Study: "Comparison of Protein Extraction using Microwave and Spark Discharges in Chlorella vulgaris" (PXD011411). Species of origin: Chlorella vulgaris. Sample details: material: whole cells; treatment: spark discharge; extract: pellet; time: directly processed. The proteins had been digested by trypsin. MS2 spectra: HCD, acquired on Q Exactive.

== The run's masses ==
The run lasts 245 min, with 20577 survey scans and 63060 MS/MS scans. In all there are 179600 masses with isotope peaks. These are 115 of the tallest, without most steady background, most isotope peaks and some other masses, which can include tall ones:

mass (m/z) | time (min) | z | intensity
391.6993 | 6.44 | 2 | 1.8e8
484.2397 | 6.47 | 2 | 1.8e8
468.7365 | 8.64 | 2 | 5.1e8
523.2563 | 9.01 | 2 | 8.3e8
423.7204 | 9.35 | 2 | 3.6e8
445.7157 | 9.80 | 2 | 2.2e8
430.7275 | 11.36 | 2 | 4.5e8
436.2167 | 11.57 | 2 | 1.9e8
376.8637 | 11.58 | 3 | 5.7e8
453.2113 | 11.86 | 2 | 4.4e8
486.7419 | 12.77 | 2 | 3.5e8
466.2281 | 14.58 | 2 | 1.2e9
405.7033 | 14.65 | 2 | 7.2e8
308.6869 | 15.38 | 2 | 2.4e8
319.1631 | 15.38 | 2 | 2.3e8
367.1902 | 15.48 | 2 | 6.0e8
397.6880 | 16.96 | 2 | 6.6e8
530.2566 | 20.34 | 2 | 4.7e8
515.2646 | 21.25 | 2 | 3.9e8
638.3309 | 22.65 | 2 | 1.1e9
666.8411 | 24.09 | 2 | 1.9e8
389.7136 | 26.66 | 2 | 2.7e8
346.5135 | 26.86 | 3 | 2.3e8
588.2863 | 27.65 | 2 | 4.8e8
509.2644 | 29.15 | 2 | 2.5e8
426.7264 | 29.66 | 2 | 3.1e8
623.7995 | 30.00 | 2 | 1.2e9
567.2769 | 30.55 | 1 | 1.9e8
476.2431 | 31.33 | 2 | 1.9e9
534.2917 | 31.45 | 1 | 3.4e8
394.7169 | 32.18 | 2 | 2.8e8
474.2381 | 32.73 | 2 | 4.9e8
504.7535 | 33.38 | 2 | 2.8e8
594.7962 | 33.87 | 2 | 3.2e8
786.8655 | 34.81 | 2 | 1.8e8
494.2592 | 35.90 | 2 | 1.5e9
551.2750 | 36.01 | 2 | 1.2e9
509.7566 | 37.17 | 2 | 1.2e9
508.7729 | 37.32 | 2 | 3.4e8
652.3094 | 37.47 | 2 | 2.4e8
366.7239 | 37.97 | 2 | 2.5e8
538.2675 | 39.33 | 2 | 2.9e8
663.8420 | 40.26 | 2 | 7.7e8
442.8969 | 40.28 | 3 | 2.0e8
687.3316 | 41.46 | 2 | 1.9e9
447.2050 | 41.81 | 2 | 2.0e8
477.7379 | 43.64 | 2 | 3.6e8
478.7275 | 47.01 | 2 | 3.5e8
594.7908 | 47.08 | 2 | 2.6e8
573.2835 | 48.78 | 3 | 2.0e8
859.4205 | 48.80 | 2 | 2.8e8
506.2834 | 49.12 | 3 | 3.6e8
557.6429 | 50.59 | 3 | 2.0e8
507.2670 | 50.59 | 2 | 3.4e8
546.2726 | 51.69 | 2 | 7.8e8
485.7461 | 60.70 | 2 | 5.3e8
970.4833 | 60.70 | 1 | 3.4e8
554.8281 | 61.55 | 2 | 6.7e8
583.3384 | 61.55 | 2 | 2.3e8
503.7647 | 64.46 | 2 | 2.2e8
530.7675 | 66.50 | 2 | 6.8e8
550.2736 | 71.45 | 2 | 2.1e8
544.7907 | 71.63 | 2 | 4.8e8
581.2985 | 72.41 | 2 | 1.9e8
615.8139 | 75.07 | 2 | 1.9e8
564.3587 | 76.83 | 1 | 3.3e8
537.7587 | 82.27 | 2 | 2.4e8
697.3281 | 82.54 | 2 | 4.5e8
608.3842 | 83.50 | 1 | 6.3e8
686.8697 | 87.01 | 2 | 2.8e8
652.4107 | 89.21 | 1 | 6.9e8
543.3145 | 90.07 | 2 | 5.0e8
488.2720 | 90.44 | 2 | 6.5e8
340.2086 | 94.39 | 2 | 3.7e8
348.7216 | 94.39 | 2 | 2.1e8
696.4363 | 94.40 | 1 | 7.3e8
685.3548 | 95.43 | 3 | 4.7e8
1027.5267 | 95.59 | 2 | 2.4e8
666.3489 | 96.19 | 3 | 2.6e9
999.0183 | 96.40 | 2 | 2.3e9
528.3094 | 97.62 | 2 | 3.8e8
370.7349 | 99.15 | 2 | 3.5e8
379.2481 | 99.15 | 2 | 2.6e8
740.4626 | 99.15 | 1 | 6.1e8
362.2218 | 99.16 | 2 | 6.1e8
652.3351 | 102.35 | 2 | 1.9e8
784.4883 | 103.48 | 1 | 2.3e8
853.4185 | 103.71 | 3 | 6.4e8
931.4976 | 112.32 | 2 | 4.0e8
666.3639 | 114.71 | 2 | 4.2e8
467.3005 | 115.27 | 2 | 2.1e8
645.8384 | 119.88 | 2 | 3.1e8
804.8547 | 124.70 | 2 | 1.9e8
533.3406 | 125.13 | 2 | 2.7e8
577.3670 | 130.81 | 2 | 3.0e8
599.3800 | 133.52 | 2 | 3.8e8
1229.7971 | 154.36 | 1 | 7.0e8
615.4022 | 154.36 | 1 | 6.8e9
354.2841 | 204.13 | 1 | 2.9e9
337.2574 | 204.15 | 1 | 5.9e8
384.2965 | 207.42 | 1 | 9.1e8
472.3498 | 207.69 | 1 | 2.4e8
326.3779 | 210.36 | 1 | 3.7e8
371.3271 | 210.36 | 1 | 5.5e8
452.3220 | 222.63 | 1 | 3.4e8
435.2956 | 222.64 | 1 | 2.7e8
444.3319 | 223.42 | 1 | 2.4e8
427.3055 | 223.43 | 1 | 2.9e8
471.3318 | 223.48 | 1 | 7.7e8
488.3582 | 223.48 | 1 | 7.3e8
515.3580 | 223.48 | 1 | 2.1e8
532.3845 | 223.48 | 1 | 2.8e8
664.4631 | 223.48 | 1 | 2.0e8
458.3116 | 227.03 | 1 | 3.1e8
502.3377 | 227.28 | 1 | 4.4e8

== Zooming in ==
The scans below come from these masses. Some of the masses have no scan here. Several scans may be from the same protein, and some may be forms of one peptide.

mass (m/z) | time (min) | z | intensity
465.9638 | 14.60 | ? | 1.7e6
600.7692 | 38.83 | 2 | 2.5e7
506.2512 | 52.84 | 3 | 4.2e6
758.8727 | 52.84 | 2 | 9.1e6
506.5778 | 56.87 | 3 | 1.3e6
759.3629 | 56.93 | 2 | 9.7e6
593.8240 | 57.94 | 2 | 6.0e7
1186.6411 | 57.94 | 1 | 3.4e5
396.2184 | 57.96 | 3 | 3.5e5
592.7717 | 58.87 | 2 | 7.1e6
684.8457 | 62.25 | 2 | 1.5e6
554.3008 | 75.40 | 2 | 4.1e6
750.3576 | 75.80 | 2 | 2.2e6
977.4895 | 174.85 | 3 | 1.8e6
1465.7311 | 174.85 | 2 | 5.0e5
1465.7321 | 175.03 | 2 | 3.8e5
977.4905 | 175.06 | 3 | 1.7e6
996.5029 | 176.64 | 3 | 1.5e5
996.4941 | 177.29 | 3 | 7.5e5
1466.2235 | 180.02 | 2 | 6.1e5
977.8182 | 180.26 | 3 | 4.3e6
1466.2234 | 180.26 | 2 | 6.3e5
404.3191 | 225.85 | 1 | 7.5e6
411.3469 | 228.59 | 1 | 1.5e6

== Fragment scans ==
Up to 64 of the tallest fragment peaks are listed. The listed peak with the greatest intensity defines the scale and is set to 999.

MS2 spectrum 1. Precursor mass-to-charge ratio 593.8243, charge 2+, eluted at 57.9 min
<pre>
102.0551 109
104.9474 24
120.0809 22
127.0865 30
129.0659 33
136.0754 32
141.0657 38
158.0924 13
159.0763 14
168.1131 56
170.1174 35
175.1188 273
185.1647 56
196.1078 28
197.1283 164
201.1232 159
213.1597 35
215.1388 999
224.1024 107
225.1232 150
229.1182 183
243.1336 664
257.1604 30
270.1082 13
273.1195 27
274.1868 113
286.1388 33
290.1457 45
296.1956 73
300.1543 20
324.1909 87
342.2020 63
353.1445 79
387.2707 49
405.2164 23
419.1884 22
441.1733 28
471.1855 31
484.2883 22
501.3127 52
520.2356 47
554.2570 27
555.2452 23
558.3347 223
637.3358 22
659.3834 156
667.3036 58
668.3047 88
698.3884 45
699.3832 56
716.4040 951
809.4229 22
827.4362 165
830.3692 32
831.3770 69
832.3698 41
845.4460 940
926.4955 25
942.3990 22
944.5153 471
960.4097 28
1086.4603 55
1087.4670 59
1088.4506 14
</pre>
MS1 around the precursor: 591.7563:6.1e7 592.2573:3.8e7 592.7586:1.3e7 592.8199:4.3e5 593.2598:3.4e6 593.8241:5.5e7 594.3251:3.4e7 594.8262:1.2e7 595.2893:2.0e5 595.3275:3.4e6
Labelled peaks: 175.1188 is y1; 274.1868 is y2; 387.2707 is y3; 501.3127 is y4; 558.3347 is y5; 659.3834 is y6; 716.4040 is y7; 845.4460 is y8; 944.5153 is y9; 243.1336 is b2; 342.2020 is b3; 158.0924 is y1-NH3; 257.1604 is y2-NH3; 484.2883 is y4-NH3; 698.3884 is y7-H2O; 699.3832 is y7-NH3; 827.4362 is y8-H2O; 926.4955 is y9-H2O; 225.1232 is b2-H2O; 324.1909 is b3-H2O; 102.0551 is a1; 215.1388 is a2; 141.0657 is internal GT-H2O; 159.0763 is internal GT; 185.1647 is internal LV-CO; 201.1232 is internal VE-CO; 213.1597 is internal LV; 229.1182 is internal VE; 273.1195 is internal TGN; 286.1388 is internal VEG
Peptide: ELVEGTGNIVR
Confidence in the match: 0.99
Source protein: RRM domain-containing protein (D9Q98_002171, A0A9D4TVV3)

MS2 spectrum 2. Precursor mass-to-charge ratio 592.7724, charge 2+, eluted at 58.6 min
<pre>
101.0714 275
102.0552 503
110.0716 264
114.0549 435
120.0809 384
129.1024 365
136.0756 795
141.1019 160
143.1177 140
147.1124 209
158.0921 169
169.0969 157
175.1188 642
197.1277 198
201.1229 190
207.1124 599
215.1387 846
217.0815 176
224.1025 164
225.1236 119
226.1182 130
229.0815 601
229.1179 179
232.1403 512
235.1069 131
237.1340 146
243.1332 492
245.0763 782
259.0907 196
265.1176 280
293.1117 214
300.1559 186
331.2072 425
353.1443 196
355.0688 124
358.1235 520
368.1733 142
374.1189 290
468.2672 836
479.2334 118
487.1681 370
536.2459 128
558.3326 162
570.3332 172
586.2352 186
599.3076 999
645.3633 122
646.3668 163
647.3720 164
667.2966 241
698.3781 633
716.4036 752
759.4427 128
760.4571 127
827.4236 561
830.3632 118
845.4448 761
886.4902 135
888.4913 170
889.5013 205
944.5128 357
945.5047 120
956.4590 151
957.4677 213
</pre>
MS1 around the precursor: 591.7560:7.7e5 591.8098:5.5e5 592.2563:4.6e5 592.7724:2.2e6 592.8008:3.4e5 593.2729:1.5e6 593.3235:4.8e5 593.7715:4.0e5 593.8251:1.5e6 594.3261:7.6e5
Labelled peaks: 175.1188 is y1; 232.1403 is y2; 331.2072 is y3; 468.2672 is y4; 599.3076 is y5; 300.1559 is y5²⁺; 698.3781 is y6; 827.4236 is y7; 956.4590 is y8; 536.2459 is y9²⁺; 114.0549 is b1; 229.0815 is b2; 358.1235 is b3; 487.1681 is b4; 586.2352 is b5; 158.0921 is y1-NH3; 368.1733 is internal VMH; 374.1189 is internal DEE; 102.0552 is imm E; 110.0716 is imm H
Peptide: [+42.0106]-ADEEVMHVGR
Confidence in the match: 0.99
Source protein: RRM domain-containing protein (D9Q98_002171, A0A9D4TVV3)

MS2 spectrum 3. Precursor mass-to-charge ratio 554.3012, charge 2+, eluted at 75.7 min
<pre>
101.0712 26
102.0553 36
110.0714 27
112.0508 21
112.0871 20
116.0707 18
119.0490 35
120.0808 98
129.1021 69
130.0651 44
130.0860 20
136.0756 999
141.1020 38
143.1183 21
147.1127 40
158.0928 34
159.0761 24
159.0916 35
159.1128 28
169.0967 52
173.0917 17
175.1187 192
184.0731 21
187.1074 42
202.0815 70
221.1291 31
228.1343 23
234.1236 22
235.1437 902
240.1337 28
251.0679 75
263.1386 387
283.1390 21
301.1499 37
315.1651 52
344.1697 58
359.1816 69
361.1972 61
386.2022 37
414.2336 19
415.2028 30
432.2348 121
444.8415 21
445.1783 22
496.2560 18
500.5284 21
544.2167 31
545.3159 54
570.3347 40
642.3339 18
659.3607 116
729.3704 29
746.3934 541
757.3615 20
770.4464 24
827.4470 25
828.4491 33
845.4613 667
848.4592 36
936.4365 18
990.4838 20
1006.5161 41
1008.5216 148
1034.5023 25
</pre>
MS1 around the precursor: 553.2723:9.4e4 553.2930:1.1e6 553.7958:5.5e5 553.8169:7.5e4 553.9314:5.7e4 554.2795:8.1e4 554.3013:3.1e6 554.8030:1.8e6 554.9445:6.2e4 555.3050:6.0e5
Labelled peaks: 175.1187 is y1; 361.1972 is y2; 432.2348 is y3; 545.3159 is y4; 659.3607 is y5; 746.3934 is y6; 845.4613 is y7; 1008.5216 is y8; 263.1386 is b2; 158.0928 is y1-NH3; 344.1697 is y2-NH3; 642.3339 is y5-NH3; 729.3704 is y6-NH3; 827.4470 is y7-H2O; 414.2336 is y7-H2O²⁺; 496.2560 is y8-NH3²⁺; 235.1437 is a2; 159.1128 is internal VS-CO; 169.0967 is internal VS-H2O; 184.0731 is internal SN-H2O; 187.1074 is internal VS; 202.0815 is internal SN; 228.1343 is internal NL; 283.1390 is internal VSN-H2O; 301.1499 is internal VSN; 315.1651 is internal SNL; 386.2022 is internal SNLA; 112.0871 is imm R-NH3; 136.0756 is imm Y; 159.0916 is imm W
Peptide: VYVSNLAWR
Confidence in the match: 0.99
Source protein: RRM domain-containing protein (D9Q98_002171, A0A9D4TVV3)

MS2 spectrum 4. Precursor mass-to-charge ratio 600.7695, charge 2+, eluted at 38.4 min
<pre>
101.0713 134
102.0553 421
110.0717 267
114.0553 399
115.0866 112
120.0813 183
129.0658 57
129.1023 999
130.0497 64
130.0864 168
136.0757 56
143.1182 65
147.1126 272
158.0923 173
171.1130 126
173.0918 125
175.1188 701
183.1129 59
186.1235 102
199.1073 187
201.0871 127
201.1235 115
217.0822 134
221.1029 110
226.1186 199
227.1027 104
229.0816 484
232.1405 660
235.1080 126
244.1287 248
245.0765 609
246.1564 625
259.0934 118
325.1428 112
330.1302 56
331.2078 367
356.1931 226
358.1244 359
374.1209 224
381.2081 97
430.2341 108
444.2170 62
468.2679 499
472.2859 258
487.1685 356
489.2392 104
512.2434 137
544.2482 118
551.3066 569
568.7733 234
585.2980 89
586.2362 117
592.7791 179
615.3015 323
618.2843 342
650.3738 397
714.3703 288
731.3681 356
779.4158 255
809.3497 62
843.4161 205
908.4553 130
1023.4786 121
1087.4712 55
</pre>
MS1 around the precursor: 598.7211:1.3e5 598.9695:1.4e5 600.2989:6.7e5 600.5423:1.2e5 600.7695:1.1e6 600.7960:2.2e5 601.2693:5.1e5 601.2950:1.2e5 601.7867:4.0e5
Compared with scan 2, this peptide measures about 15.99 Da heavier. Recurring here: that scan's b2, b3, b4, b5, y1, y2, y3 and y4. Moved by the same mass, divided by the ion's charge: scan 2's y5 to 615.3015, y6 to 714.3703, y7 to 843.4161, y9²⁺ to 544.2482.
Labelled peaks: 175.1188 is y1; 232.1405 is y2; 331.2078 is y3; 468.2679 is y4; 615.3015 is y5; 714.3703 is y6; 843.4161 is y7; 1087.4712 is y9; 544.2482 is y9²⁺; 114.0553 is b1; 229.0816 is b2; 358.1244 is b3; 487.1685 is b4; 586.2362 is b5; 158.0923 is y1-NH3; 551.3066 is y5-CH4SO; 650.3738 is y6-CH4SO; 779.4158 is y7-CH4SO; 908.4553 is y8-CH4SO; 1023.4786 is y9-CH4SO; 512.2434 is y9-CH4SO²⁺; 201.0871 is a2; 330.1302 is a3; 568.7733 is precursor-CH4SO²⁺; 374.1209 is internal DEE; 102.0553 is imm E; 110.0717 is imm H
Peptide: [+42.0106]-ADEEVM[+15.9949]HVGR
Confidence in the match: 0.99
Source protein: RRM domain-containing protein (D9Q98_002171, A0A9D4TVV3)

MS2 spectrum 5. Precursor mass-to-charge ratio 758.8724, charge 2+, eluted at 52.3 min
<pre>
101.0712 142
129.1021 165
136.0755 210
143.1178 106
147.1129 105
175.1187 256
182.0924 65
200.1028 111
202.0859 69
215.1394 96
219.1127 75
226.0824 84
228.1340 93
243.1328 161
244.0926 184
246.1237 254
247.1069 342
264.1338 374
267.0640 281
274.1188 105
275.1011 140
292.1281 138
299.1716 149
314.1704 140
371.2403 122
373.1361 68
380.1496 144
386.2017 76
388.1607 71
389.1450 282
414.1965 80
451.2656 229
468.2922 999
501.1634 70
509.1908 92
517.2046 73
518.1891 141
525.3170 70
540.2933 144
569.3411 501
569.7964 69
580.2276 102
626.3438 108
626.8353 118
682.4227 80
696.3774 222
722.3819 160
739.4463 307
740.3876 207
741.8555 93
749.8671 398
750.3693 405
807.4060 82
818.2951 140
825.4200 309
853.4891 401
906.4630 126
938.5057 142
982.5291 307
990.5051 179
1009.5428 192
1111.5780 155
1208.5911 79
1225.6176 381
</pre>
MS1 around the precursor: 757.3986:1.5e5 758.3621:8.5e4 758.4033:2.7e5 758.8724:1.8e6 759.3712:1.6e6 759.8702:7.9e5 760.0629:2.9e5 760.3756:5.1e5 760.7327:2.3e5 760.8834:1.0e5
Labelled peaks: 175.1187 is y1; 371.2403 is y3; 468.2922 is y4; 569.3411 is y5; 682.4227 is y6; 739.4463 is y7; 853.4891 is y8; 982.5291 is y9; 1111.5780 is y10; 1225.6176 is y11; 292.1281 is b2; 451.2656 is y4-NH3; 1208.5911 is y11-NH3; 274.1188 is b2-H2O; 275.1011 is b2-NH3; 388.1607 is b3-H2O; 389.1450 is b3-NH3; 517.2046 is b4-H2O; 518.1891 is b4-NH3; 818.2951 is b7-NH3; 101.0712 is a1; 264.1338 is a2; 749.8671 is precursor-H2O²⁺; 215.1394 is internal IT; 226.0824 is internal NE-H2O; 244.0926 is internal NE; 373.1361 is internal NEE; 386.2017 is internal NGIT; 414.1965 is internal ENGI; 136.0755 is imm Y; 750.3693 is precursor-H2O²⁺+i
Peptide: QYNEENGITPPVR
Confidence in the match: 0.99
Source protein: RRM domain-containing protein (D9Q98_002171, A0A9D4TVV3)

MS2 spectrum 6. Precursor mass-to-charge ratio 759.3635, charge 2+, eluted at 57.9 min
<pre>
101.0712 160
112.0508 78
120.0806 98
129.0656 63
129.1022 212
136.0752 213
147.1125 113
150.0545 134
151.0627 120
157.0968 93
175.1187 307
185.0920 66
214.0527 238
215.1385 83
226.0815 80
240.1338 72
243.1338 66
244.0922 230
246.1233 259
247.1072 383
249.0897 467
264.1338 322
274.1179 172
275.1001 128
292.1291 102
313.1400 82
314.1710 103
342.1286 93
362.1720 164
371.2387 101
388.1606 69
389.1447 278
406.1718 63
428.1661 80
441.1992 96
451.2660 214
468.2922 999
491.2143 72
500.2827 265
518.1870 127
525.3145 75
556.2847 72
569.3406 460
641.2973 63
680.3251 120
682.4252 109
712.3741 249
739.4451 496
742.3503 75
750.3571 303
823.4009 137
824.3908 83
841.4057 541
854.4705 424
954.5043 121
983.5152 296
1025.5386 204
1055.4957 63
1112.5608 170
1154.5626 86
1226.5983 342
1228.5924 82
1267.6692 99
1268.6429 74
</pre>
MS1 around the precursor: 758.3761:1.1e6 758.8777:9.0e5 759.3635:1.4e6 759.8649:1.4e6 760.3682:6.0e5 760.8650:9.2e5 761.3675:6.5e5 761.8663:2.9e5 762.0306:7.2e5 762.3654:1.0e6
Against scan 5, the neutral mass is about 0.98 Da heavier. Recurring here: that scan's b2, y1, y3, y4, y5, y6 and y7. Moved by the same mass: that scan's y8 to 854.4705, y9 to 983.5152, y10 to 1112.5608, y11 to 1226.5983.
Labelled peaks: 175.1187 is y1; 371.2387 is y3; 468.2922 is y4; 569.3406 is y5; 682.4252 is y6; 739.4451 is y7; 854.4705 is y8; 983.5152 is y9; 1112.5608 is y10; 1226.5983 is y11; 292.1291 is b2; 406.1718 is b3; 451.2660 is y4-NH3; 274.1179 is b2-H2O; 275.1001 is b2-NH3; 388.1606 is b3-H2O; 389.1447 is b3-NH3; 518.1870 is b4-NH3; 101.0712 is a1; 264.1338 is a2; 750.3571 is precursor-H2O²⁺; 215.1385 is internal IT; 226.0815 is internal NE-H2O; 244.0922 is internal NE; 136.0752 is imm Y
Peptide: QYNEEN[+0.9840]GITPPVR
Confidence in the match: 0.99
Source protein: RRM domain-containing protein (D9Q98_002171, A0A9D4TVV3)

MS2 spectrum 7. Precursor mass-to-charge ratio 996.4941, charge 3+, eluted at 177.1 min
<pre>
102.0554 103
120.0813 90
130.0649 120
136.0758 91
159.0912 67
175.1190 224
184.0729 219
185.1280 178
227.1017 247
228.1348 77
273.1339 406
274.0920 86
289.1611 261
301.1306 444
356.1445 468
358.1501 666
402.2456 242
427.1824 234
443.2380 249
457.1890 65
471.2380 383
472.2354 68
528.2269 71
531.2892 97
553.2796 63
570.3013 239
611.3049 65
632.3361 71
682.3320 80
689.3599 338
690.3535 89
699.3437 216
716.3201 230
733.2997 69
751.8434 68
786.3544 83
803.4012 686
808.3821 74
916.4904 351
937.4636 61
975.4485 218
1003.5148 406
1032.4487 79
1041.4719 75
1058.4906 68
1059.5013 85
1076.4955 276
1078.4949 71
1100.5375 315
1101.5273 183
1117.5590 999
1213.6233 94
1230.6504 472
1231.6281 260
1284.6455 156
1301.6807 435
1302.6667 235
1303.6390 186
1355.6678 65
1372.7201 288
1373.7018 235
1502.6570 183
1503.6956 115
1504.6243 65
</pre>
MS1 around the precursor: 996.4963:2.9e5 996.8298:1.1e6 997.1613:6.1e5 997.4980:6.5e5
Labelled peaks: 175.1190 is y1; 289.1611 is y3; 402.2456 is y4; 531.2892 is y5; 632.3361 is y6; 689.3599 is y7; 803.4012 is y8; 916.4904 is y9; 1003.5148 is y10; 1117.5590 is y11; 1230.6504 is y12; 1301.6807 is y13; 1372.7201 is y14; 301.1306 is b2; 358.1501 is b3; 471.2380 is b4; 570.3013 is b5; 699.3437 is b6; 975.4485 is b8; 1076.4955 is b9; 1502.6570 is b13; 1100.5375 is y11-NH3; 1213.6233 is y12-NH3; 1284.6455 is y13-NH3; 1058.4906 is b9-H2O; 273.1339 is a2; 443.2380 is a4; 185.1280 is internal AL; 227.1017 is internal PE; 228.1348 is internal IN; 356.1445 is internal PEE; 427.1824 is internal PEEA; 611.3049 is internal PEEALA; 102.0554 is imm E; 120.0813 is imm F; 159.0912 is imm W; 1059.5013 is b9-H2O+i
Peptide: [+57.0215]-GWGIVEFETPEEALAAINSLNGTELGGR
Confidence in the match: 0.65
Alternatives: none of these (confidence 0.35)
Source protein: RRM domain-containing protein (D9Q98_002171, A0A9D4TVV3), if the peptide is right

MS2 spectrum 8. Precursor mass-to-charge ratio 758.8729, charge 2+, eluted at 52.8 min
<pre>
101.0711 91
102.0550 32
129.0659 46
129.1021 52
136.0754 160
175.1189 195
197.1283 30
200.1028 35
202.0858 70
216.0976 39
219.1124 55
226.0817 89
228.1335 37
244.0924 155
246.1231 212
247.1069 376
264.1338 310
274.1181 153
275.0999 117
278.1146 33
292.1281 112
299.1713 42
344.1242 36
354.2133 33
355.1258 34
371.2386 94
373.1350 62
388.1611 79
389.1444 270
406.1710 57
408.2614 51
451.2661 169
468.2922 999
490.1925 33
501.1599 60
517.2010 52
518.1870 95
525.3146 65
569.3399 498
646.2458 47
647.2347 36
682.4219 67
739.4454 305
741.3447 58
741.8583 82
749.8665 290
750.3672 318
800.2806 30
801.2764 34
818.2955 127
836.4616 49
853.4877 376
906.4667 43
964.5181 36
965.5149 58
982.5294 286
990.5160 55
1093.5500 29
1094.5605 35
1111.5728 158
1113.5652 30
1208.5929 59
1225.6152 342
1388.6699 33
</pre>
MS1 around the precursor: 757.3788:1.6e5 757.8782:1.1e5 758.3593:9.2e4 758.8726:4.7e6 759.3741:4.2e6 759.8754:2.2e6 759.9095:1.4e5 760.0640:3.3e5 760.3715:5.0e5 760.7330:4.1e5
Same precursor as scan 5. The peaks in common include that scan's y4, y5, y6, y7, y8, y9, y10 and y11.
Labelled peaks: 175.1189 is y1; 371.2386 is y3; 468.2922 is y4; 569.3399 is y5; 682.4219 is y6; 739.4454 is y7; 853.4877 is y8; 982.5294 is y9; 1111.5728 is y10; 1225.6152 is y11; 1388.6699 is y12; 292.1281 is b2; 406.1710 is b3; 354.2133 is y3-NH3; 451.2661 is y4-NH3; 836.4616 is y8-NH3; 964.5181 is y9-H2O; 1208.5929 is y11-NH3; 274.1181 is b2-H2O; 275.0999 is b2-NH3; 388.1611 is b3-H2O; 389.1444 is b3-NH3; 517.2010 is b4-H2O; 518.1870 is b4-NH3; 646.2458 is b5-H2O; 647.2347 is b5-NH3; 818.2955 is b7-NH3; 101.0711 is a1; 264.1338 is a2; 749.8665 is precursor-H2O²⁺; 197.1283 is internal PV; 216.0976 is internal NE-CO; 226.0817 is internal NE-H2O; 244.0924 is internal NE; 278.1146 is internal YN; 355.1258 is internal NEE-H2O; 373.1350 is internal NEE; 102.0550 is imm E; 136.0754 is imm Y; 750.3672 is precursor-H2O²⁺+i
Peptide: QYNEENGITPPVR
Confidence in the match: 0.99
Source protein: RRM domain-containing protein (D9Q98_002171, A0A9D4TVV3)

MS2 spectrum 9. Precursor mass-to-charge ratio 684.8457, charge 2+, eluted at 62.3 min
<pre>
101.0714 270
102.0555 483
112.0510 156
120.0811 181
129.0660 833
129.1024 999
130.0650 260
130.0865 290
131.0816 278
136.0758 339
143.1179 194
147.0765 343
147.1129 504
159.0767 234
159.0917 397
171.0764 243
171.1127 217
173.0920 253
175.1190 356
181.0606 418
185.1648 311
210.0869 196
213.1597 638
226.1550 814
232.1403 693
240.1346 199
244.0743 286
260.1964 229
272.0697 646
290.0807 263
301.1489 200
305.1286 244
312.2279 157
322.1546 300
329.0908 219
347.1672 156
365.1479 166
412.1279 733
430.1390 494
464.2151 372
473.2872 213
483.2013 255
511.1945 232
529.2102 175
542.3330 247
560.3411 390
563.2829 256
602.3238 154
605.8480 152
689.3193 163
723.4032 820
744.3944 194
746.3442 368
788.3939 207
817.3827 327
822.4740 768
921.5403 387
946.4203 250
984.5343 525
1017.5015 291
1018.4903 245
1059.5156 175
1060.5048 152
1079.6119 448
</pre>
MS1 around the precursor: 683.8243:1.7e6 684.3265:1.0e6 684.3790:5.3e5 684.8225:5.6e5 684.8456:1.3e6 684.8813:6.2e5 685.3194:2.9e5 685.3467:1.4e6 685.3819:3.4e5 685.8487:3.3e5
Labelled peaks: 147.1129 is y1; 260.1964 is y2; 560.3411 is y5; 723.4032 is y6; 822.4740 is y7; 921.5403 is y8; 1079.6119 is y10; 290.0807 is b2; 129.1024 is y1-H2O; 130.0865 is y1-NH3; 542.3330 is y5-H2O; 272.0697 is b2-H2O; 329.0908 is b3-H2O; 430.1390 is b4-H2O; 529.2102 is b5-H2O; 102.0555 is a1; 301.1489 is internal SNV; 365.1479 is internal YSN; 464.2151 is internal VYSN; 136.0758 is imm Y
Peptide: EC[+57.0215]GTVVYSNVIK
Confidence in the match: 0.99
Source protein: RRM domain-containing protein (D9Q98_002171, A0A9D4TVV3)

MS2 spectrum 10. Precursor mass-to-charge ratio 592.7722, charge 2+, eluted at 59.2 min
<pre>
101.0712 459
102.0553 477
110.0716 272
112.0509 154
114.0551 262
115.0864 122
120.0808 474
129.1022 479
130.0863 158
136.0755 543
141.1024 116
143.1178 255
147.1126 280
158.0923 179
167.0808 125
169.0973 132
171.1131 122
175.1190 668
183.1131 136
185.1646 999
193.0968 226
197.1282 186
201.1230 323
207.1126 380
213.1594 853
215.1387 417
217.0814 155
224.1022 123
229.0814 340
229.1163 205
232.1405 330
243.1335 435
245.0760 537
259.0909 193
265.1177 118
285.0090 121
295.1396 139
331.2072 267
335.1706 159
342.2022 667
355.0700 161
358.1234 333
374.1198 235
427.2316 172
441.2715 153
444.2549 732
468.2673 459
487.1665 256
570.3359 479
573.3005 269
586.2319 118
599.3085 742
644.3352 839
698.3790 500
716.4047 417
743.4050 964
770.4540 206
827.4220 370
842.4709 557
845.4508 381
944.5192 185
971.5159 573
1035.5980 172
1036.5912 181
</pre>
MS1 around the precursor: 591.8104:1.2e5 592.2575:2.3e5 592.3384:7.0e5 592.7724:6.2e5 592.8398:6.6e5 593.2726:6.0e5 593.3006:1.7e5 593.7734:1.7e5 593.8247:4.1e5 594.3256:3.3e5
Same precursor as scan 2. Shared peaks include that scan's b5, y1, y2, y3, y4, y5, y6 and y7.
Labelled peaks: 175.1190 is y1; 232.1405 is y2; 331.2072 is y3; 468.2673 is y4; 599.3085 is y5; 698.3790 is y6; 827.4220 is y7; 114.0551 is b1; 229.0814 is b2; 358.1234 is b3; 487.1665 is b4; 586.2319 is b5; 158.0923 is y1-NH3; 374.1198 is internal DEE; 102.0553 is imm E; 110.0716 is imm H
Peptide: [+42.0106]-ADEEVMHVGR
Confidence in the match: 0.99
Source protein: RRM domain-containing protein (D9Q98_002171, A0A9D4TVV3)

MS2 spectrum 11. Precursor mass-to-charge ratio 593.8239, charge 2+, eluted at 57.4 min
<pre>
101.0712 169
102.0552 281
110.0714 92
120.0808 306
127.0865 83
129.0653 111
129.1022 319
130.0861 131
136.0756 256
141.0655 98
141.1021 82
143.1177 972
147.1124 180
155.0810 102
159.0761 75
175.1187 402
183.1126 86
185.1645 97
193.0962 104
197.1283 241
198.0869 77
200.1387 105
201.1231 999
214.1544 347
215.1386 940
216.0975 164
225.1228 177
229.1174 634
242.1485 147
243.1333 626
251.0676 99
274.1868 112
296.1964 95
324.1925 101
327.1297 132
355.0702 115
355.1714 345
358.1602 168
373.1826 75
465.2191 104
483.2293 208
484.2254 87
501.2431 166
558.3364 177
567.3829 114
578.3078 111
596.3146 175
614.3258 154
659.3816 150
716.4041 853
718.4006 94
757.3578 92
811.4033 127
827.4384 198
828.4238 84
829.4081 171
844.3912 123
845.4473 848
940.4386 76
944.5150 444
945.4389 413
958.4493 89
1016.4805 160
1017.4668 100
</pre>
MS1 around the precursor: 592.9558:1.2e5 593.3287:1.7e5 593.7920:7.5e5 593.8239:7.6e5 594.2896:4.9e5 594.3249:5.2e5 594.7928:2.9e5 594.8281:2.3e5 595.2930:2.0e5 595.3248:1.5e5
The same precursor as scan 1. The peaks in common include scan 1's b2, y1, y2, y5, y6, y7, y8 and y9.
Labelled peaks: 175.1187 is y1; 274.1868 is y2; 558.3364 is y5; 659.3816 is y6; 716.4041 is y7; 845.4473 is y8; 944.5150 is y9; 243.1333 is b2; 827.4384 is y8-H2O; 828.4238 is y8-NH3; 225.1228 is b2-H2O; 324.1925 is b3-H2O; 102.0552 is a1; 215.1386 is a2; 198.0869 is internal GTG-H2O; 216.0975 is internal GTG
Peptide: ELVEGTGNIVR
Confidence in the match: 0.99
Source protein: RRM domain-containing protein (D9Q98_002171, A0A9D4TVV3)

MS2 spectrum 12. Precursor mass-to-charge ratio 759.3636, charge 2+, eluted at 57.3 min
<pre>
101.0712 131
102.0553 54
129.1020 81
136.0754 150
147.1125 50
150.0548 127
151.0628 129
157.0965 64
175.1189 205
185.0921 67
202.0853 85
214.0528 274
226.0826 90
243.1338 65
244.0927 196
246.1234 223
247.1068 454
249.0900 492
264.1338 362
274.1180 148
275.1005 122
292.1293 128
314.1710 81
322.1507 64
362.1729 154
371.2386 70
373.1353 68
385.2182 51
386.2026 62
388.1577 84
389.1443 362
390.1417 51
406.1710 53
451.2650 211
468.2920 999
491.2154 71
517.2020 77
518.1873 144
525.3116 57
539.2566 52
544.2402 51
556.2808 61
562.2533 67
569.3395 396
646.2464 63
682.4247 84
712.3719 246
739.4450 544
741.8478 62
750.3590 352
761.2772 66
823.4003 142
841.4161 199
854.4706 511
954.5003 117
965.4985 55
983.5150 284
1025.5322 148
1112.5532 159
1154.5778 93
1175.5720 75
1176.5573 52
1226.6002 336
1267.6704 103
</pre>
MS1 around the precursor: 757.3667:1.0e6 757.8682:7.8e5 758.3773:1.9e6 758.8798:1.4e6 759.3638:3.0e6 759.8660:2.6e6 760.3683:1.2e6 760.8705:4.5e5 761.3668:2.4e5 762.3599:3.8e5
Same precursor as scan 6. Recurring here: that scan's y4, y5, y6, y7, y8, y9, y10 and y11.
Labelled peaks: 175.1189 is y1; 371.2386 is y3; 468.2920 is y4; 569.3395 is y5; 682.4247 is y6; 739.4450 is y7; 854.4706 is y8; 983.5150 is y9; 1112.5532 is y10; 1226.6002 is y11; 292.1293 is b2; 406.1710 is b3; 451.2650 is y4-NH3; 965.4985 is y9-H2O; 274.1180 is b2-H2O; 275.1005 is b2-NH3; 388.1577 is b3-H2O; 389.1443 is b3-NH3; 517.2020 is b4-H2O; 518.1873 is b4-NH3; 646.2464 is b5-H2O; 761.2772 is b6-H2O; 101.0712 is a1; 264.1338 is a2; 750.3590 is precursor-H2O²⁺; 226.0826 is internal NE-H2O; 244.0927 is internal NE; 373.1353 is internal NEE; 102.0553 is imm E; 136.0754 is imm Y
Peptide: QYNEEN[+0.9840]GITPPVR
Confidence in the match: 0.99
Source protein: RRM domain-containing protein (D9Q98_002171, A0A9D4TVV3)

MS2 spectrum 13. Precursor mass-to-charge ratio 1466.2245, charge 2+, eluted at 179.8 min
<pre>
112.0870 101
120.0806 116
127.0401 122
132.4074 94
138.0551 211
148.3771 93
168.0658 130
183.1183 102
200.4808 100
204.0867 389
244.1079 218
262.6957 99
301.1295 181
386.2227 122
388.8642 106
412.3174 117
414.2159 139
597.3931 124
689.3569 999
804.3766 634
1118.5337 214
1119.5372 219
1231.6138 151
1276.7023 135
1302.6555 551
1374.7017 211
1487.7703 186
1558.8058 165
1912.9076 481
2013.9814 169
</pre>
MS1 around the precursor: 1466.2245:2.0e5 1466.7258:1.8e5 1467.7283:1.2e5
Labelled peaks: 689.3569 is y7; 804.3766 is y8; 1118.5337 is y11; 1231.6138 is y12; 1302.6555 is y13; 2013.9814 is y20; 244.1079 is b2; 301.1295 is b3; 414.2159 is b4; 112.0870 is imm R-NH3; 120.0806 is imm F; 1119.5372 is y11+i
Peptide: GWGIVEFETPEEALAAINSLN[+0.9840]GTELGGR
Confidence in the match: 0.90
Source protein: RRM domain-containing protein (D9Q98_002171, A0A9D4TVV3)

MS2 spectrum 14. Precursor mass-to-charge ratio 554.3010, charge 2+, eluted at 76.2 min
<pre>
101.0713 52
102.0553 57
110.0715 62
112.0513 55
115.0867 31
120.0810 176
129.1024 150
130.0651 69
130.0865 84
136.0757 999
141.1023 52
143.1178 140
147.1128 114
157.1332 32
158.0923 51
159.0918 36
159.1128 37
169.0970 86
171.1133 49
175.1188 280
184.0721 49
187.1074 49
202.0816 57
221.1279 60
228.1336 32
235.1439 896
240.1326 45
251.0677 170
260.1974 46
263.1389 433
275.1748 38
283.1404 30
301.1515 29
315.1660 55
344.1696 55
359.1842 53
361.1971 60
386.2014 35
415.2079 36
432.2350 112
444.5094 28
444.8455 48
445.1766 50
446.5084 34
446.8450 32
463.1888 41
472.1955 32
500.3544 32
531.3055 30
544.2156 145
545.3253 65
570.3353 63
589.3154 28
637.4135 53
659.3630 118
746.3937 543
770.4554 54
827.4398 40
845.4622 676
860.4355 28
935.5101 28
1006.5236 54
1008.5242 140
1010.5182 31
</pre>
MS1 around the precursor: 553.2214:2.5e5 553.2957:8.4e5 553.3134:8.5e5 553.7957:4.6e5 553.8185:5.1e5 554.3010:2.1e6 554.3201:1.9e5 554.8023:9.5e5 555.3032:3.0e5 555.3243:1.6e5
The same precursor as scan 3. The peaks in common include that scan's b2, y1, y2, y3, y5, y6, y7 and y8.
Labelled peaks: 175.1188 is y1; 361.1971 is y2; 432.2350 is y3; 659.3630 is y5; 746.3937 is y6; 845.4622 is y7; 1008.5242 is y8; 263.1389 is b2; 158.0923 is y1-NH3; 344.1696 is y2-NH3; 415.2079 is y3-NH3; 235.1439 is a2; 159.1128 is internal VS-CO; 169.0970 is internal VS-H2O; 184.0721 is internal SN-H2O; 187.1074 is internal VS; 202.0816 is internal SN; 228.1336 is internal NL; 283.1404 is internal VSN-H2O; 301.1515 is internal VSN; 315.1660 is internal SNL; 386.2014 is internal SNLA; 136.0757 is imm Y; 159.0918 is imm W
Peptide: VYVSNLAWR
Confidence in the match: 0.99
Source protein: RRM domain-containing protein (D9Q98_002171, A0A9D4TVV3)

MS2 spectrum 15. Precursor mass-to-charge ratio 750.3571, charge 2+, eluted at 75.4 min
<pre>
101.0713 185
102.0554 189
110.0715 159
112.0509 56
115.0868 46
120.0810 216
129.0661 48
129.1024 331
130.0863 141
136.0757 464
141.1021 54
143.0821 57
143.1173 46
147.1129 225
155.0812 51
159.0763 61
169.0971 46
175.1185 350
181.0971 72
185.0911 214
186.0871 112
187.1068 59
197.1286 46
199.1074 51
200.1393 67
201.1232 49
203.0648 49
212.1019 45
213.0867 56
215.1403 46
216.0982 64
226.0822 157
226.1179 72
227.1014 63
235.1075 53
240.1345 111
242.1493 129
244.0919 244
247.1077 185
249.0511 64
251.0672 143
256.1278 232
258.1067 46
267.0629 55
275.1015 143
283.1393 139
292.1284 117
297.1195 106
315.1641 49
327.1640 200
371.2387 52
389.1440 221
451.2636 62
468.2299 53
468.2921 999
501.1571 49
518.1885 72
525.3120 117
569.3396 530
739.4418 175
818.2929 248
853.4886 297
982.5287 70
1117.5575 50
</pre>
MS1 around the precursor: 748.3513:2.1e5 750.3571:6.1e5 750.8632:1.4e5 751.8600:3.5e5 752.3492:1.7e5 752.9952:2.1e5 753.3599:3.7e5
Against scan 5, this peptide measures about 17.03 Da lighter. The peaks in common include scan 5's y1, y3, y4, y5, y7, y8 and y9. Shifted by that mass: scan 5's b2 to 275.1015.
Labelled peaks: 175.1185 is y1; 371.2387 is y3; 468.2921 is y4; 569.3396 is y5; 739.4418 is y7; 853.4886 is y8; 982.5287 is y9; 275.1015 is b2; 389.1440 is b3; 518.1885 is b4; 818.2929 is b7; 451.2636 is y4-NH3; 501.1571 is b4-NH3; 247.1077 is a2; 181.0971 is internal TP-H2O; 197.1286 is internal PV; 199.1074 is internal TP; 215.1403 is internal IT; 216.0982 is internal NE-CO; 226.0822 is internal NE-H2O; 244.0919 is internal NE; 101.0713 is imm Q; 102.0554 is imm E; 136.0757 is imm Y
Peptide: [-17.0265]-QYNEENGITPPVR
Confidence in the match: 0.99
Source protein: RRM domain-containing protein (D9Q98_002171, A0A9D4TVV3)

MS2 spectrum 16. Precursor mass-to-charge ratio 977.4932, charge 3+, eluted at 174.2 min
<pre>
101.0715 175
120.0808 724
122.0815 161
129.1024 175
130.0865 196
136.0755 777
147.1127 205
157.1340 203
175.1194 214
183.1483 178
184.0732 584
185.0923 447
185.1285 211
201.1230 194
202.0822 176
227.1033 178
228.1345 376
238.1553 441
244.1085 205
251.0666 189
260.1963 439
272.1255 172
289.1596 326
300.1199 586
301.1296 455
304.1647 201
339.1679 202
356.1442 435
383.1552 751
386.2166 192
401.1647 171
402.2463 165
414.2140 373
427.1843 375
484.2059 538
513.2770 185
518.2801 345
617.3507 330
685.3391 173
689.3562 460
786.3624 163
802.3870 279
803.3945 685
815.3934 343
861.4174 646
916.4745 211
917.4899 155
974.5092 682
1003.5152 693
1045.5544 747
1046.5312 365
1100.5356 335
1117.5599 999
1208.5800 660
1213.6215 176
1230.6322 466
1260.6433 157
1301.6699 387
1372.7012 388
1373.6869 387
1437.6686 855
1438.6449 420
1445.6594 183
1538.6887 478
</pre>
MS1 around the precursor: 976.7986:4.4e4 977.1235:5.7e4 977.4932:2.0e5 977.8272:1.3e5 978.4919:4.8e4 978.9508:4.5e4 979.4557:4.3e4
Relative to scan 13, this peptide measures about 0.98 Da lighter. The peaks in common include scan 13's b2, b3, b4 and y7. Shifted by that mass: that scan's y8 to 803.3945, y11 to 1117.5599, y12 to 1230.6322, y13 to 1301.6699.
Labelled peaks: 175.1194 is y1; 289.1596 is y3; 402.2463 is y4; 689.3562 is y7; 803.3945 is y8; 916.4745 is y9; 1003.5152 is y10; 1117.5599 is y11; 1230.6322 is y12; 1301.6699 is y13; 1372.7012 is y14; 244.1085 is b2; 301.1296 is b3; 414.2140 is b4; 513.2770 is b5; 1445.6594 is b13; 786.3624 is y8-NH3; 1100.5356 is y11-NH3; 1213.6215 is y12-NH3; 386.2166 is a4; 228.1345 is internal LGG; 356.1442 is internal PEE; 427.1843 is internal PEEA; 120.0808 is imm F
Peptide: GWGIVEFETPEEALAAINSLNGTELGGR
Confidence in the match: 0.99
Source protein: RRM domain-containing protein (D9Q98_002171, A0A9D4TVV3)

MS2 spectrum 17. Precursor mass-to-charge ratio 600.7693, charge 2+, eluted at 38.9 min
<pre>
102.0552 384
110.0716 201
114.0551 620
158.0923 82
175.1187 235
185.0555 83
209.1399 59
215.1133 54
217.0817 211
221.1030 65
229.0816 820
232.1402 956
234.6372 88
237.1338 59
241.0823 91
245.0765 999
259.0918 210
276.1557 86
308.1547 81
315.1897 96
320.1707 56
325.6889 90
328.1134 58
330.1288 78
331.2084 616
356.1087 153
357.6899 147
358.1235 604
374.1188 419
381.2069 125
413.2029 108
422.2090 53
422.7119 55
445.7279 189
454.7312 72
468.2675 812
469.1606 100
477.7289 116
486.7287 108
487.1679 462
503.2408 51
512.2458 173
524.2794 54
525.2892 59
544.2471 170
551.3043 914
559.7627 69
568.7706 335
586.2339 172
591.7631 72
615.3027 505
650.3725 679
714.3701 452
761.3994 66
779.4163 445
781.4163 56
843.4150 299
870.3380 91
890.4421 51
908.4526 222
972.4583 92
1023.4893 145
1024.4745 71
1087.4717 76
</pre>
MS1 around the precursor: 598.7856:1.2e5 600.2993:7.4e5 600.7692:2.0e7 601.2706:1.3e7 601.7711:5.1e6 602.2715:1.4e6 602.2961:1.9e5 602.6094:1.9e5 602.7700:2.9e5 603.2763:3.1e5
Same precursor as scan 4. Recurring here: that scan's y2, y3, y4, y5, y6, y7, y9 and y9²⁺.
Labelled peaks: 175.1187 is y1; 232.1402 is y2; 331.2084 is y3; 468.2675 is y4; 615.3027 is y5; 308.1547 is y5²⁺; 714.3701 is y6; 357.6899 is y6²⁺; 843.4150 is y7; 422.2090 is y7²⁺; 972.4583 is y8; 486.7287 is y8²⁺; 1087.4717 is y9; 544.2471 is y9²⁺; 114.0551 is b1; 229.0816 is b2; 358.1235 is b3; 487.1679 is b4; 586.2339 is b5; 870.3380 is b7; 158.0923 is y1-NH3; 215.1133 is y2-NH3; 551.3043 is y5-CH4SO; 276.1557 is y5-CH4SO²⁺; 650.3725 is y6-CH4SO; 325.6889 is y6-CH4SO²⁺; 779.4163 is y7-CH4SO; 413.2029 is y7-H2O²⁺; 908.4526 is y8-CH4SO; 454.7312 is y8-CH4SO²⁺; 477.7289 is y8-H2O²⁺; 1023.4893 is y9-CH4SO; 512.2458 is y9-CH4SO²⁺; 469.1606 is b4-H2O; 330.1288 is a3; 568.7706 is precursor-CH4SO²⁺; 591.7631 is precursor-H2O²⁺; 209.1399 is internal HV-CO; 217.0817 is internal DE-CO; 237.1338 is internal HV; 241.0823 is internal EE-H2O; 245.0765 is internal DE; 259.0918 is internal EE; 356.1087 is internal DEE-H2O; 374.1188 is internal DEE; 102.0552 is imm E; 110.0716 is imm H; 422.7119 is y7²⁺+i
Peptide: [+42.0106]-ADEEVM[+15.9949]HVGR
Confidence in the match: 0.99
Source protein: RRM domain-containing protein (D9Q98_002171, A0A9D4TVV3)

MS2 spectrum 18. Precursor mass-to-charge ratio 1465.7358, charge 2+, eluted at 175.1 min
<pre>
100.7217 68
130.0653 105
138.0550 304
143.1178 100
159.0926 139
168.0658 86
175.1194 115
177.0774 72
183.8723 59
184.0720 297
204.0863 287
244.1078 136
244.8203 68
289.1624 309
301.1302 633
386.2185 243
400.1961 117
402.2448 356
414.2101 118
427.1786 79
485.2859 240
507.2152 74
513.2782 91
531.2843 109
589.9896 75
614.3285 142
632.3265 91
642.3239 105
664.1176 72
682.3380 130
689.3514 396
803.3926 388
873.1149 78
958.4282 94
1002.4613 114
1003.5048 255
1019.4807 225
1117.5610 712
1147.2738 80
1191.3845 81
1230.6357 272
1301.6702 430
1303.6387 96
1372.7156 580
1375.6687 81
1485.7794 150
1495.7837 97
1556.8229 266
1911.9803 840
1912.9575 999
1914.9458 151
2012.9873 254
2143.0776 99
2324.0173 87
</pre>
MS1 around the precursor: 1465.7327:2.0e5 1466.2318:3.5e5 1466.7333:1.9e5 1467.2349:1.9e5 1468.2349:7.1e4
Same neutral mass as scan 16, at another charge. The peaks in common include scan 16's y4, y7, y8, y10, y11, y12, y13 and y14.
Labelled peaks: 175.1194 is y1; 289.1624 is y3; 402.2448 is y4; 531.2843 is y5; 632.3265 is y6; 689.3514 is y7; 803.3926 is y8; 1003.5048 is y10; 1117.5610 is y11; 1230.6357 is y12; 1301.6702 is y13; 1372.7156 is y14; 1485.7794 is y15; 1556.8229 is y16; 1911.9803 is y19; 2012.9873 is y20; 244.1078 is b2; 301.1302 is b3; 414.2101 is b4; 513.2782 is b5; 642.3239 is b6; 1019.4807 is b9; 614.3285 is y6-H2O; 386.2185 is a4; 485.2859 is a5; 427.1786 is internal PEEA; 159.0926 is imm W
Peptide: GWGIVEFETPEEALAAINSLNGTELGGR
Confidence in the match: 0.99
Source protein: RRM domain-containing protein (D9Q98_002171, A0A9D4TVV3)

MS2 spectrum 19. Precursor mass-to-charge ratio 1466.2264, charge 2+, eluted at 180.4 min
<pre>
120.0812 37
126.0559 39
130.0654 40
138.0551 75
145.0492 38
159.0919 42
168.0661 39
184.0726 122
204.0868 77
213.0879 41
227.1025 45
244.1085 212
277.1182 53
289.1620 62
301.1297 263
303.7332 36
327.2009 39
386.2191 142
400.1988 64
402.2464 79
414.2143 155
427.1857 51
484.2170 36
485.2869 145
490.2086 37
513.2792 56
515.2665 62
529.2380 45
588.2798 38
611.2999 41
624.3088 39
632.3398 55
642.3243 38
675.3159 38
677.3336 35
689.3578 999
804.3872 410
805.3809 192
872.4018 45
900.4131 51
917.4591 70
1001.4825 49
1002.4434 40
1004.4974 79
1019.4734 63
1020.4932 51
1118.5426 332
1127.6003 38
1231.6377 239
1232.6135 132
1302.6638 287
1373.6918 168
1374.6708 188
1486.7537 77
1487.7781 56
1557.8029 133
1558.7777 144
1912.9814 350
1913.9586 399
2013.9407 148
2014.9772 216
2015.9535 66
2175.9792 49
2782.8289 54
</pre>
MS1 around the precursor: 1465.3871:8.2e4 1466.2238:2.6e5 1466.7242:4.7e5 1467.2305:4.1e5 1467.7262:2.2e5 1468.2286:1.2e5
The same precursor as scan 13. The peaks in common include scan 13's b2, b3, b4, y7, y8, y11, y12 and y13.
Labelled peaks: 289.1620 is y3; 402.2464 is y4; 632.3398 is y6; 689.3578 is y7; 804.3872 is y8; 917.4591 is y9; 1004.4974 is y10; 1118.5426 is y11; 1231.6377 is y12; 1302.6638 is y13; 1373.6918 is y14; 1557.8029 is y16; 1912.9814 is y19; 244.1085 is b2; 301.1297 is b3; 414.2143 is b4; 513.2792 is b5; 642.3243 is b6; 1019.4734 is b9; 2014.9772 is b19; 624.3088 is b6-H2O; 900.4131 is b8-H2O; 1001.4825 is b9-H2O; 386.2191 is a4; 485.2869 is a5; 227.1025 is internal PE; 277.1182 is internal EF; 327.2009 is internal ALAA; 427.1857 is internal PEEA; 611.2999 is internal PEEALA; 120.0812 is imm F; 159.0919 is imm W
Peptide: GWGIVEFETPEEALAAINSLN[+0.9840]GTELGGR
Confidence in the match: 0.99
Source protein: RRM domain-containing protein (D9Q98_002171, A0A9D4TVV3)

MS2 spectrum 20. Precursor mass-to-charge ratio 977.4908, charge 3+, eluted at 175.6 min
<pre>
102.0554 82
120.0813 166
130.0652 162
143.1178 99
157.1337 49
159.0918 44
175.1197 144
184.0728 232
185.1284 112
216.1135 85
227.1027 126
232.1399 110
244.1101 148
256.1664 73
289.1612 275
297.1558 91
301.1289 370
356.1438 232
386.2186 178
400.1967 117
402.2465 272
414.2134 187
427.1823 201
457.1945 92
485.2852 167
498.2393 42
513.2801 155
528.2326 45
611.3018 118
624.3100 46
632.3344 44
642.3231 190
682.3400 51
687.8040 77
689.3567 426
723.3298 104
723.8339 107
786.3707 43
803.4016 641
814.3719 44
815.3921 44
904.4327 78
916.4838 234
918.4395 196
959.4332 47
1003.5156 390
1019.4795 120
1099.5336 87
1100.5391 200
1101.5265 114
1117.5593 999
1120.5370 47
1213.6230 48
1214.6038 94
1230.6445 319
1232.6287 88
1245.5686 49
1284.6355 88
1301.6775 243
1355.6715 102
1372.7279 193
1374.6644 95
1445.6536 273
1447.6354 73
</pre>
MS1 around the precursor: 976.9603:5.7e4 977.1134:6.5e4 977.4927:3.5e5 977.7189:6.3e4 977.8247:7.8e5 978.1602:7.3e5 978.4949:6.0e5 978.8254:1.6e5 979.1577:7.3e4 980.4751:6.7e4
The same neutral mass as scan 18, in a different charge state and at about the same time. Recurring here: that scan's y6, y7, y8, y10, y11, y12, y13 and y14.
Labelled peaks: 175.1197 is y1; 232.1399 is y2; 289.1612 is y3; 402.2465 is y4; 632.3344 is y6; 689.3567 is y7; 803.4016 is y8; 916.4838 is y9; 1003.5156 is y10; 1117.5593 is y11; 1230.6445 is y12; 1301.6775 is y13; 1372.7279 is y14; 244.1101 is b2; 301.1289 is b3; 414.2134 is b4; 513.2801 is b5; 642.3231 is b6; 918.4395 is b8; 1019.4795 is b9; 1245.5686 is b11; 1445.6536 is b13; 786.3707 is y8-NH3; 1100.5391 is y11-NH3; 1213.6230 is y12-NH3; 624.3100 is b6-H2O; 216.1135 is a2; 386.2186 is a4; 485.2852 is a5; 157.1337 is internal AL-CO; 185.1284 is internal AL; 227.1027 is internal PE; 256.1664 is internal ALA; 356.1438 is internal PEE; 427.1823 is internal PEEA; 457.1945 is internal ETPE; 611.3018 is internal PEEALA; 102.0554 is imm E; 120.0813 is imm F; 159.0918 is imm W
Peptide: GWGIVEFETPEEALAAINSLNGTELGGR
Confidence in the match: 0.99
Source protein: RRM domain-containing protein (D9Q98_002171, A0A9D4TVV3)

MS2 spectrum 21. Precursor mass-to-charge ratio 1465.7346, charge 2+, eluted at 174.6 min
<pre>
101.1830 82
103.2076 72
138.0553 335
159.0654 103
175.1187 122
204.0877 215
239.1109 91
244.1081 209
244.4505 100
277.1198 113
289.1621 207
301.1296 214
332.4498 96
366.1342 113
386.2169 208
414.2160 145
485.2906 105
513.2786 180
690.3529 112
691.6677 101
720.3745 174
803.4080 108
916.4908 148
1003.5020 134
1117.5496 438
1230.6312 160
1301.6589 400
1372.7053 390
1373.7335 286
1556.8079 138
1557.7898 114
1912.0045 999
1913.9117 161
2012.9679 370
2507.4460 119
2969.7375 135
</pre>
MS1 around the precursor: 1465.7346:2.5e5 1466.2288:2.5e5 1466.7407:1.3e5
Same precursor as scan 18. Shared peaks include scan 18's y3, y8, y10, y11, y12, y13, y14 and y19.
Labelled peaks: 175.1187 is y1; 289.1621 is y3; 803.4080 is y8; 916.4908 is y9; 1003.5020 is y10; 1117.5496 is y11; 1230.6312 is y12; 1301.6589 is y13; 1372.7053 is y14; 1912.0045 is y19; 244.1081 is b2; 301.1296 is b3; 414.2160 is b4; 513.2786 is b5; 386.2169 is a4; 485.2906 is a5; 277.1198 is internal EF
Peptide: GWGIVEFETPEEALAAINSLNGTELGGR
Confidence in the match: 0.99
Source protein: RRM domain-containing protein (D9Q98_002171, A0A9D4TVV3)

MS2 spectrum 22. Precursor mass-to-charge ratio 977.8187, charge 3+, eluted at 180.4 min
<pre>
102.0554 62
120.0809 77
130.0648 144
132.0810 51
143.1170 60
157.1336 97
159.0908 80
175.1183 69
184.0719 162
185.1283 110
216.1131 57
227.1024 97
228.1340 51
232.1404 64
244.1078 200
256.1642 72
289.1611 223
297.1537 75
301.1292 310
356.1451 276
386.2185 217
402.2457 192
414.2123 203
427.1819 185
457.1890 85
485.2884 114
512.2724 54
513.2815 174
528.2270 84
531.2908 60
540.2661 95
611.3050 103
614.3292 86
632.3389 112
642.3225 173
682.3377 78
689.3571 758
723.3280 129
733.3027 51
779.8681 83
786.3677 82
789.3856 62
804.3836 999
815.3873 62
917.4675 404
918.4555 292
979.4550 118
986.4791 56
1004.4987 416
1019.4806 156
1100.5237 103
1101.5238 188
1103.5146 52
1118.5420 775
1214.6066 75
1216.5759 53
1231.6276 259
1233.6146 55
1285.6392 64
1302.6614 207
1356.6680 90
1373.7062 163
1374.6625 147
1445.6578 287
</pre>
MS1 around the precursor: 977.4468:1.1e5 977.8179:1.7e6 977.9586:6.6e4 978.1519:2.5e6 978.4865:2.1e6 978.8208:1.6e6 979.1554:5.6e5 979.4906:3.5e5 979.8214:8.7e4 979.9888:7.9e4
Same neutral mass as scan 13, at another charge. Shared peaks include that scan's b2, b3, b4, y7, y8, y11, y12 and y13.
Labelled peaks: 175.1183 is y1; 232.1404 is y2; 289.1611 is y3; 402.2457 is y4; 531.2908 is y5; 632.3389 is y6; 689.3571 is y7; 804.3836 is y8; 917.4675 is y9; 1004.4987 is y10; 1118.5420 is y11; 1231.6276 is y12; 1302.6614 is y13; 1373.7062 is y14; 244.1078 is b2; 301.1292 is b3; 414.2123 is b4; 513.2815 is b5; 642.3225 is b6; 789.3856 is b7; 1019.4806 is b9; 1445.6578 is b13; 614.3292 is y6-H2O; 786.3677 is y8-H2O; 1100.5237 is y11-H2O; 1101.5238 is y11-NH3; 1214.6066 is y12-NH3; 1285.6392 is y13-NH3; 1356.6680 is y14-NH3; 216.1131 is a2; 386.2185 is a4; 485.2884 is a5; 157.1336 is internal AL-CO; 185.1283 is internal AL; 227.1024 is internal PE; 228.1340 is internal IN; 256.1642 is internal ALA; 356.1451 is internal PEE; 427.1819 is internal PEEA; 457.1890 is internal ETPE; 540.2661 is internal PEEAL; 611.3050 is internal PEEALA; 102.0554 is imm E; 120.0809 is imm F; 159.0908 is imm W
Peptide: GWGIVEFETPEEALAAINSLN[+0.9840]GTELGGR
Confidence in the match: 0.99
Source protein: RRM domain-containing protein (D9Q98_002171, A0A9D4TVV3)

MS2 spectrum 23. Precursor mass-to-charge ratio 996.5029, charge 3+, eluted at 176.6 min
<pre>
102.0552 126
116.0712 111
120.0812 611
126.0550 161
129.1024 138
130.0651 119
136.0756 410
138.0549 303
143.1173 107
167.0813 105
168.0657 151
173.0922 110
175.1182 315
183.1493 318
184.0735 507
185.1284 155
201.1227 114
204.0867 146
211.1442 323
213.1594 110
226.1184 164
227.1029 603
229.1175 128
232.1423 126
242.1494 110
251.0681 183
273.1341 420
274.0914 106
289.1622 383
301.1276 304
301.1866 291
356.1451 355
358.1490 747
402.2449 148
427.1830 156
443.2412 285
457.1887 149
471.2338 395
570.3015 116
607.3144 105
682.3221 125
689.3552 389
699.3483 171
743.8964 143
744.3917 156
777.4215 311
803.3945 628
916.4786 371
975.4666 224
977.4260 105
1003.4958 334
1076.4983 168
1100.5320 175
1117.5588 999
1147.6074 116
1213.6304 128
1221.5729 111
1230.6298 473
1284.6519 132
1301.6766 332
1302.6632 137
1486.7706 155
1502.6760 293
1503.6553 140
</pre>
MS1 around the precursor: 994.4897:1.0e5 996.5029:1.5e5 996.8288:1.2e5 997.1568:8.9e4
Labelled peaks: 175.1182 is y1; 232.1423 is y2; 289.1622 is y3; 402.2449 is y4; 689.3552 is y7; 803.3945 is y8; 916.4786 is y9; 1117.5588 is y11; 1230.6298 is y12; 1301.6766 is y13; 301.1276 is b2; 358.1490 is b3; 471.2338 is b4; 570.3015 is b5; 699.3483 is b6; 975.4666 is b8; 1076.4983 is b9; 1502.6760 is b13; 1100.5320 is y11-NH3; 1213.6304 is y12-NH3; 607.3144 is y12-NH3²⁺; 1284.6519 is y13-NH3; 273.1341 is a2; 443.2412 is a4; 185.1284 is internal AL; 201.1227 is internal SL; 213.1594 is internal IV; 227.1029 is internal PE; 229.1175 is internal VE; 356.1451 is internal PEE; 427.1830 is internal PEEA; 457.1887 is internal ETPE; 102.0552 is imm E; 120.0812 is imm F
Peptide: [+57.0215]-GWGIVEFETPEEALAAINSLNGTELGGR
Confidence in the match: 0.40
Alternatives: none of these (confidence 0.60)
Source protein: RRM domain-containing protein (D9Q98_002171, A0A9D4TVV3), if the peptide is right

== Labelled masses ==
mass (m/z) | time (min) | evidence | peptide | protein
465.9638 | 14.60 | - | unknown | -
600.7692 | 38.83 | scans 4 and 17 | [+42.0106]-ADEEVM[+15.9949]HVGR | RRM domain-containing protein (A0A9D4TVV3)
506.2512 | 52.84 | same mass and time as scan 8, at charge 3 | QYNEENGITPPVR | RRM domain-containing protein (A0A9D4TVV3)
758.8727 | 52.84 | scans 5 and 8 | QYNEENGITPPVR | RRM domain-containing protein (A0A9D4TVV3)
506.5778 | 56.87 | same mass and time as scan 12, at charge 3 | QYNEEN[+0.9840]GITPPVR | RRM domain-containing protein (A0A9D4TVV3)
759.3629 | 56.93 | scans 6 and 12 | QYNEEN[+0.9840]GITPPVR | RRM domain-containing protein (A0A9D4TVV3)
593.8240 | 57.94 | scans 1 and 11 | ELVEGTGNIVR | RRM domain-containing protein (A0A9D4TVV3)
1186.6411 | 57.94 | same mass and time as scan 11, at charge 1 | ELVEGTGNIVR | RRM domain-containing protein (A0A9D4TVV3)
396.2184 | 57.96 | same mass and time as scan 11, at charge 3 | ELVEGTGNIVR | RRM domain-containing protein (A0A9D4TVV3)
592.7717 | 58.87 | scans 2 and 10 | [+42.0106]-ADEEVMHVGR | RRM domain-containing protein (A0A9D4TVV3)
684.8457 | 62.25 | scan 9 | EC[+57.0215]GTVVYSNVIK | RRM domain-containing protein (A0A9D4TVV3)
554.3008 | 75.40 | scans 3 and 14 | VYVSNLAWR | RRM domain-containing protein (A0A9D4TVV3)
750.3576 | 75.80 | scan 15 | [-17.0265]-QYNEENGITPPVR | RRM domain-containing protein (A0A9D4TVV3)
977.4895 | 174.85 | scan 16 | GWGIVEFETPEEALAAINSLNGTELGGR | RRM domain-containing protein (A0A9D4TVV3)
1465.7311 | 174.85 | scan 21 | GWGIVEFETPEEALAAINSLNGTELGGR | RRM domain-containing protein (A0A9D4TVV3)
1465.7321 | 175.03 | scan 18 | GWGIVEFETPEEALAAINSLNGTELGGR | RRM domain-containing protein (A0A9D4TVV3)
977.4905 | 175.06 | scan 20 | GWGIVEFETPEEALAAINSLNGTELGGR | RRM domain-containing protein (A0A9D4TVV3)
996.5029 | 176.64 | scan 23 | [+57.0215]-GWGIVEFETPEEALAAINSLNGTELGGR (only a guess) | RRM domain-containing protein (A0A9D4TVV3), if the peptide is right
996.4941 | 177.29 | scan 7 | [+57.0215]-GWGIVEFETPEEALAAINSLNGTELGGR (uncertain) | RRM domain-containing protein (A0A9D4TVV3), if the peptide is right
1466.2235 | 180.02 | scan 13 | GWGIVEFETPEEALAAINSLN[+0.9840]GTELGGR | RRM domain-containing protein (A0A9D4TVV3)
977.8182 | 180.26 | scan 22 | GWGIVEFETPEEALAAINSLN[+0.9840]GTELGGR | RRM domain-containing protein (A0A9D4TVV3)
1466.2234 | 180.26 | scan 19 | GWGIVEFETPEEALAAINSLN[+0.9840]GTELGGR | RRM domain-containing protein (A0A9D4TVV3)
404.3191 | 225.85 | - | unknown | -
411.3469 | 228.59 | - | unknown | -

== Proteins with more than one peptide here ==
- Scans 1, 2, 3, 4, 5, 6, 8, 9, 10, 11, 12, 13, 14, 15, 16, 17, 18, 19, 20, 21 and 22: 6 peptides of RRM domain-containing protein (D9Q98_002171, A0A9D4TVV3). These scans cover residues 2-11, 13-21, 33-44, 52-79, 94-106 and 167-177 of its 227 residues. Scans 7 and 23 may belong here too.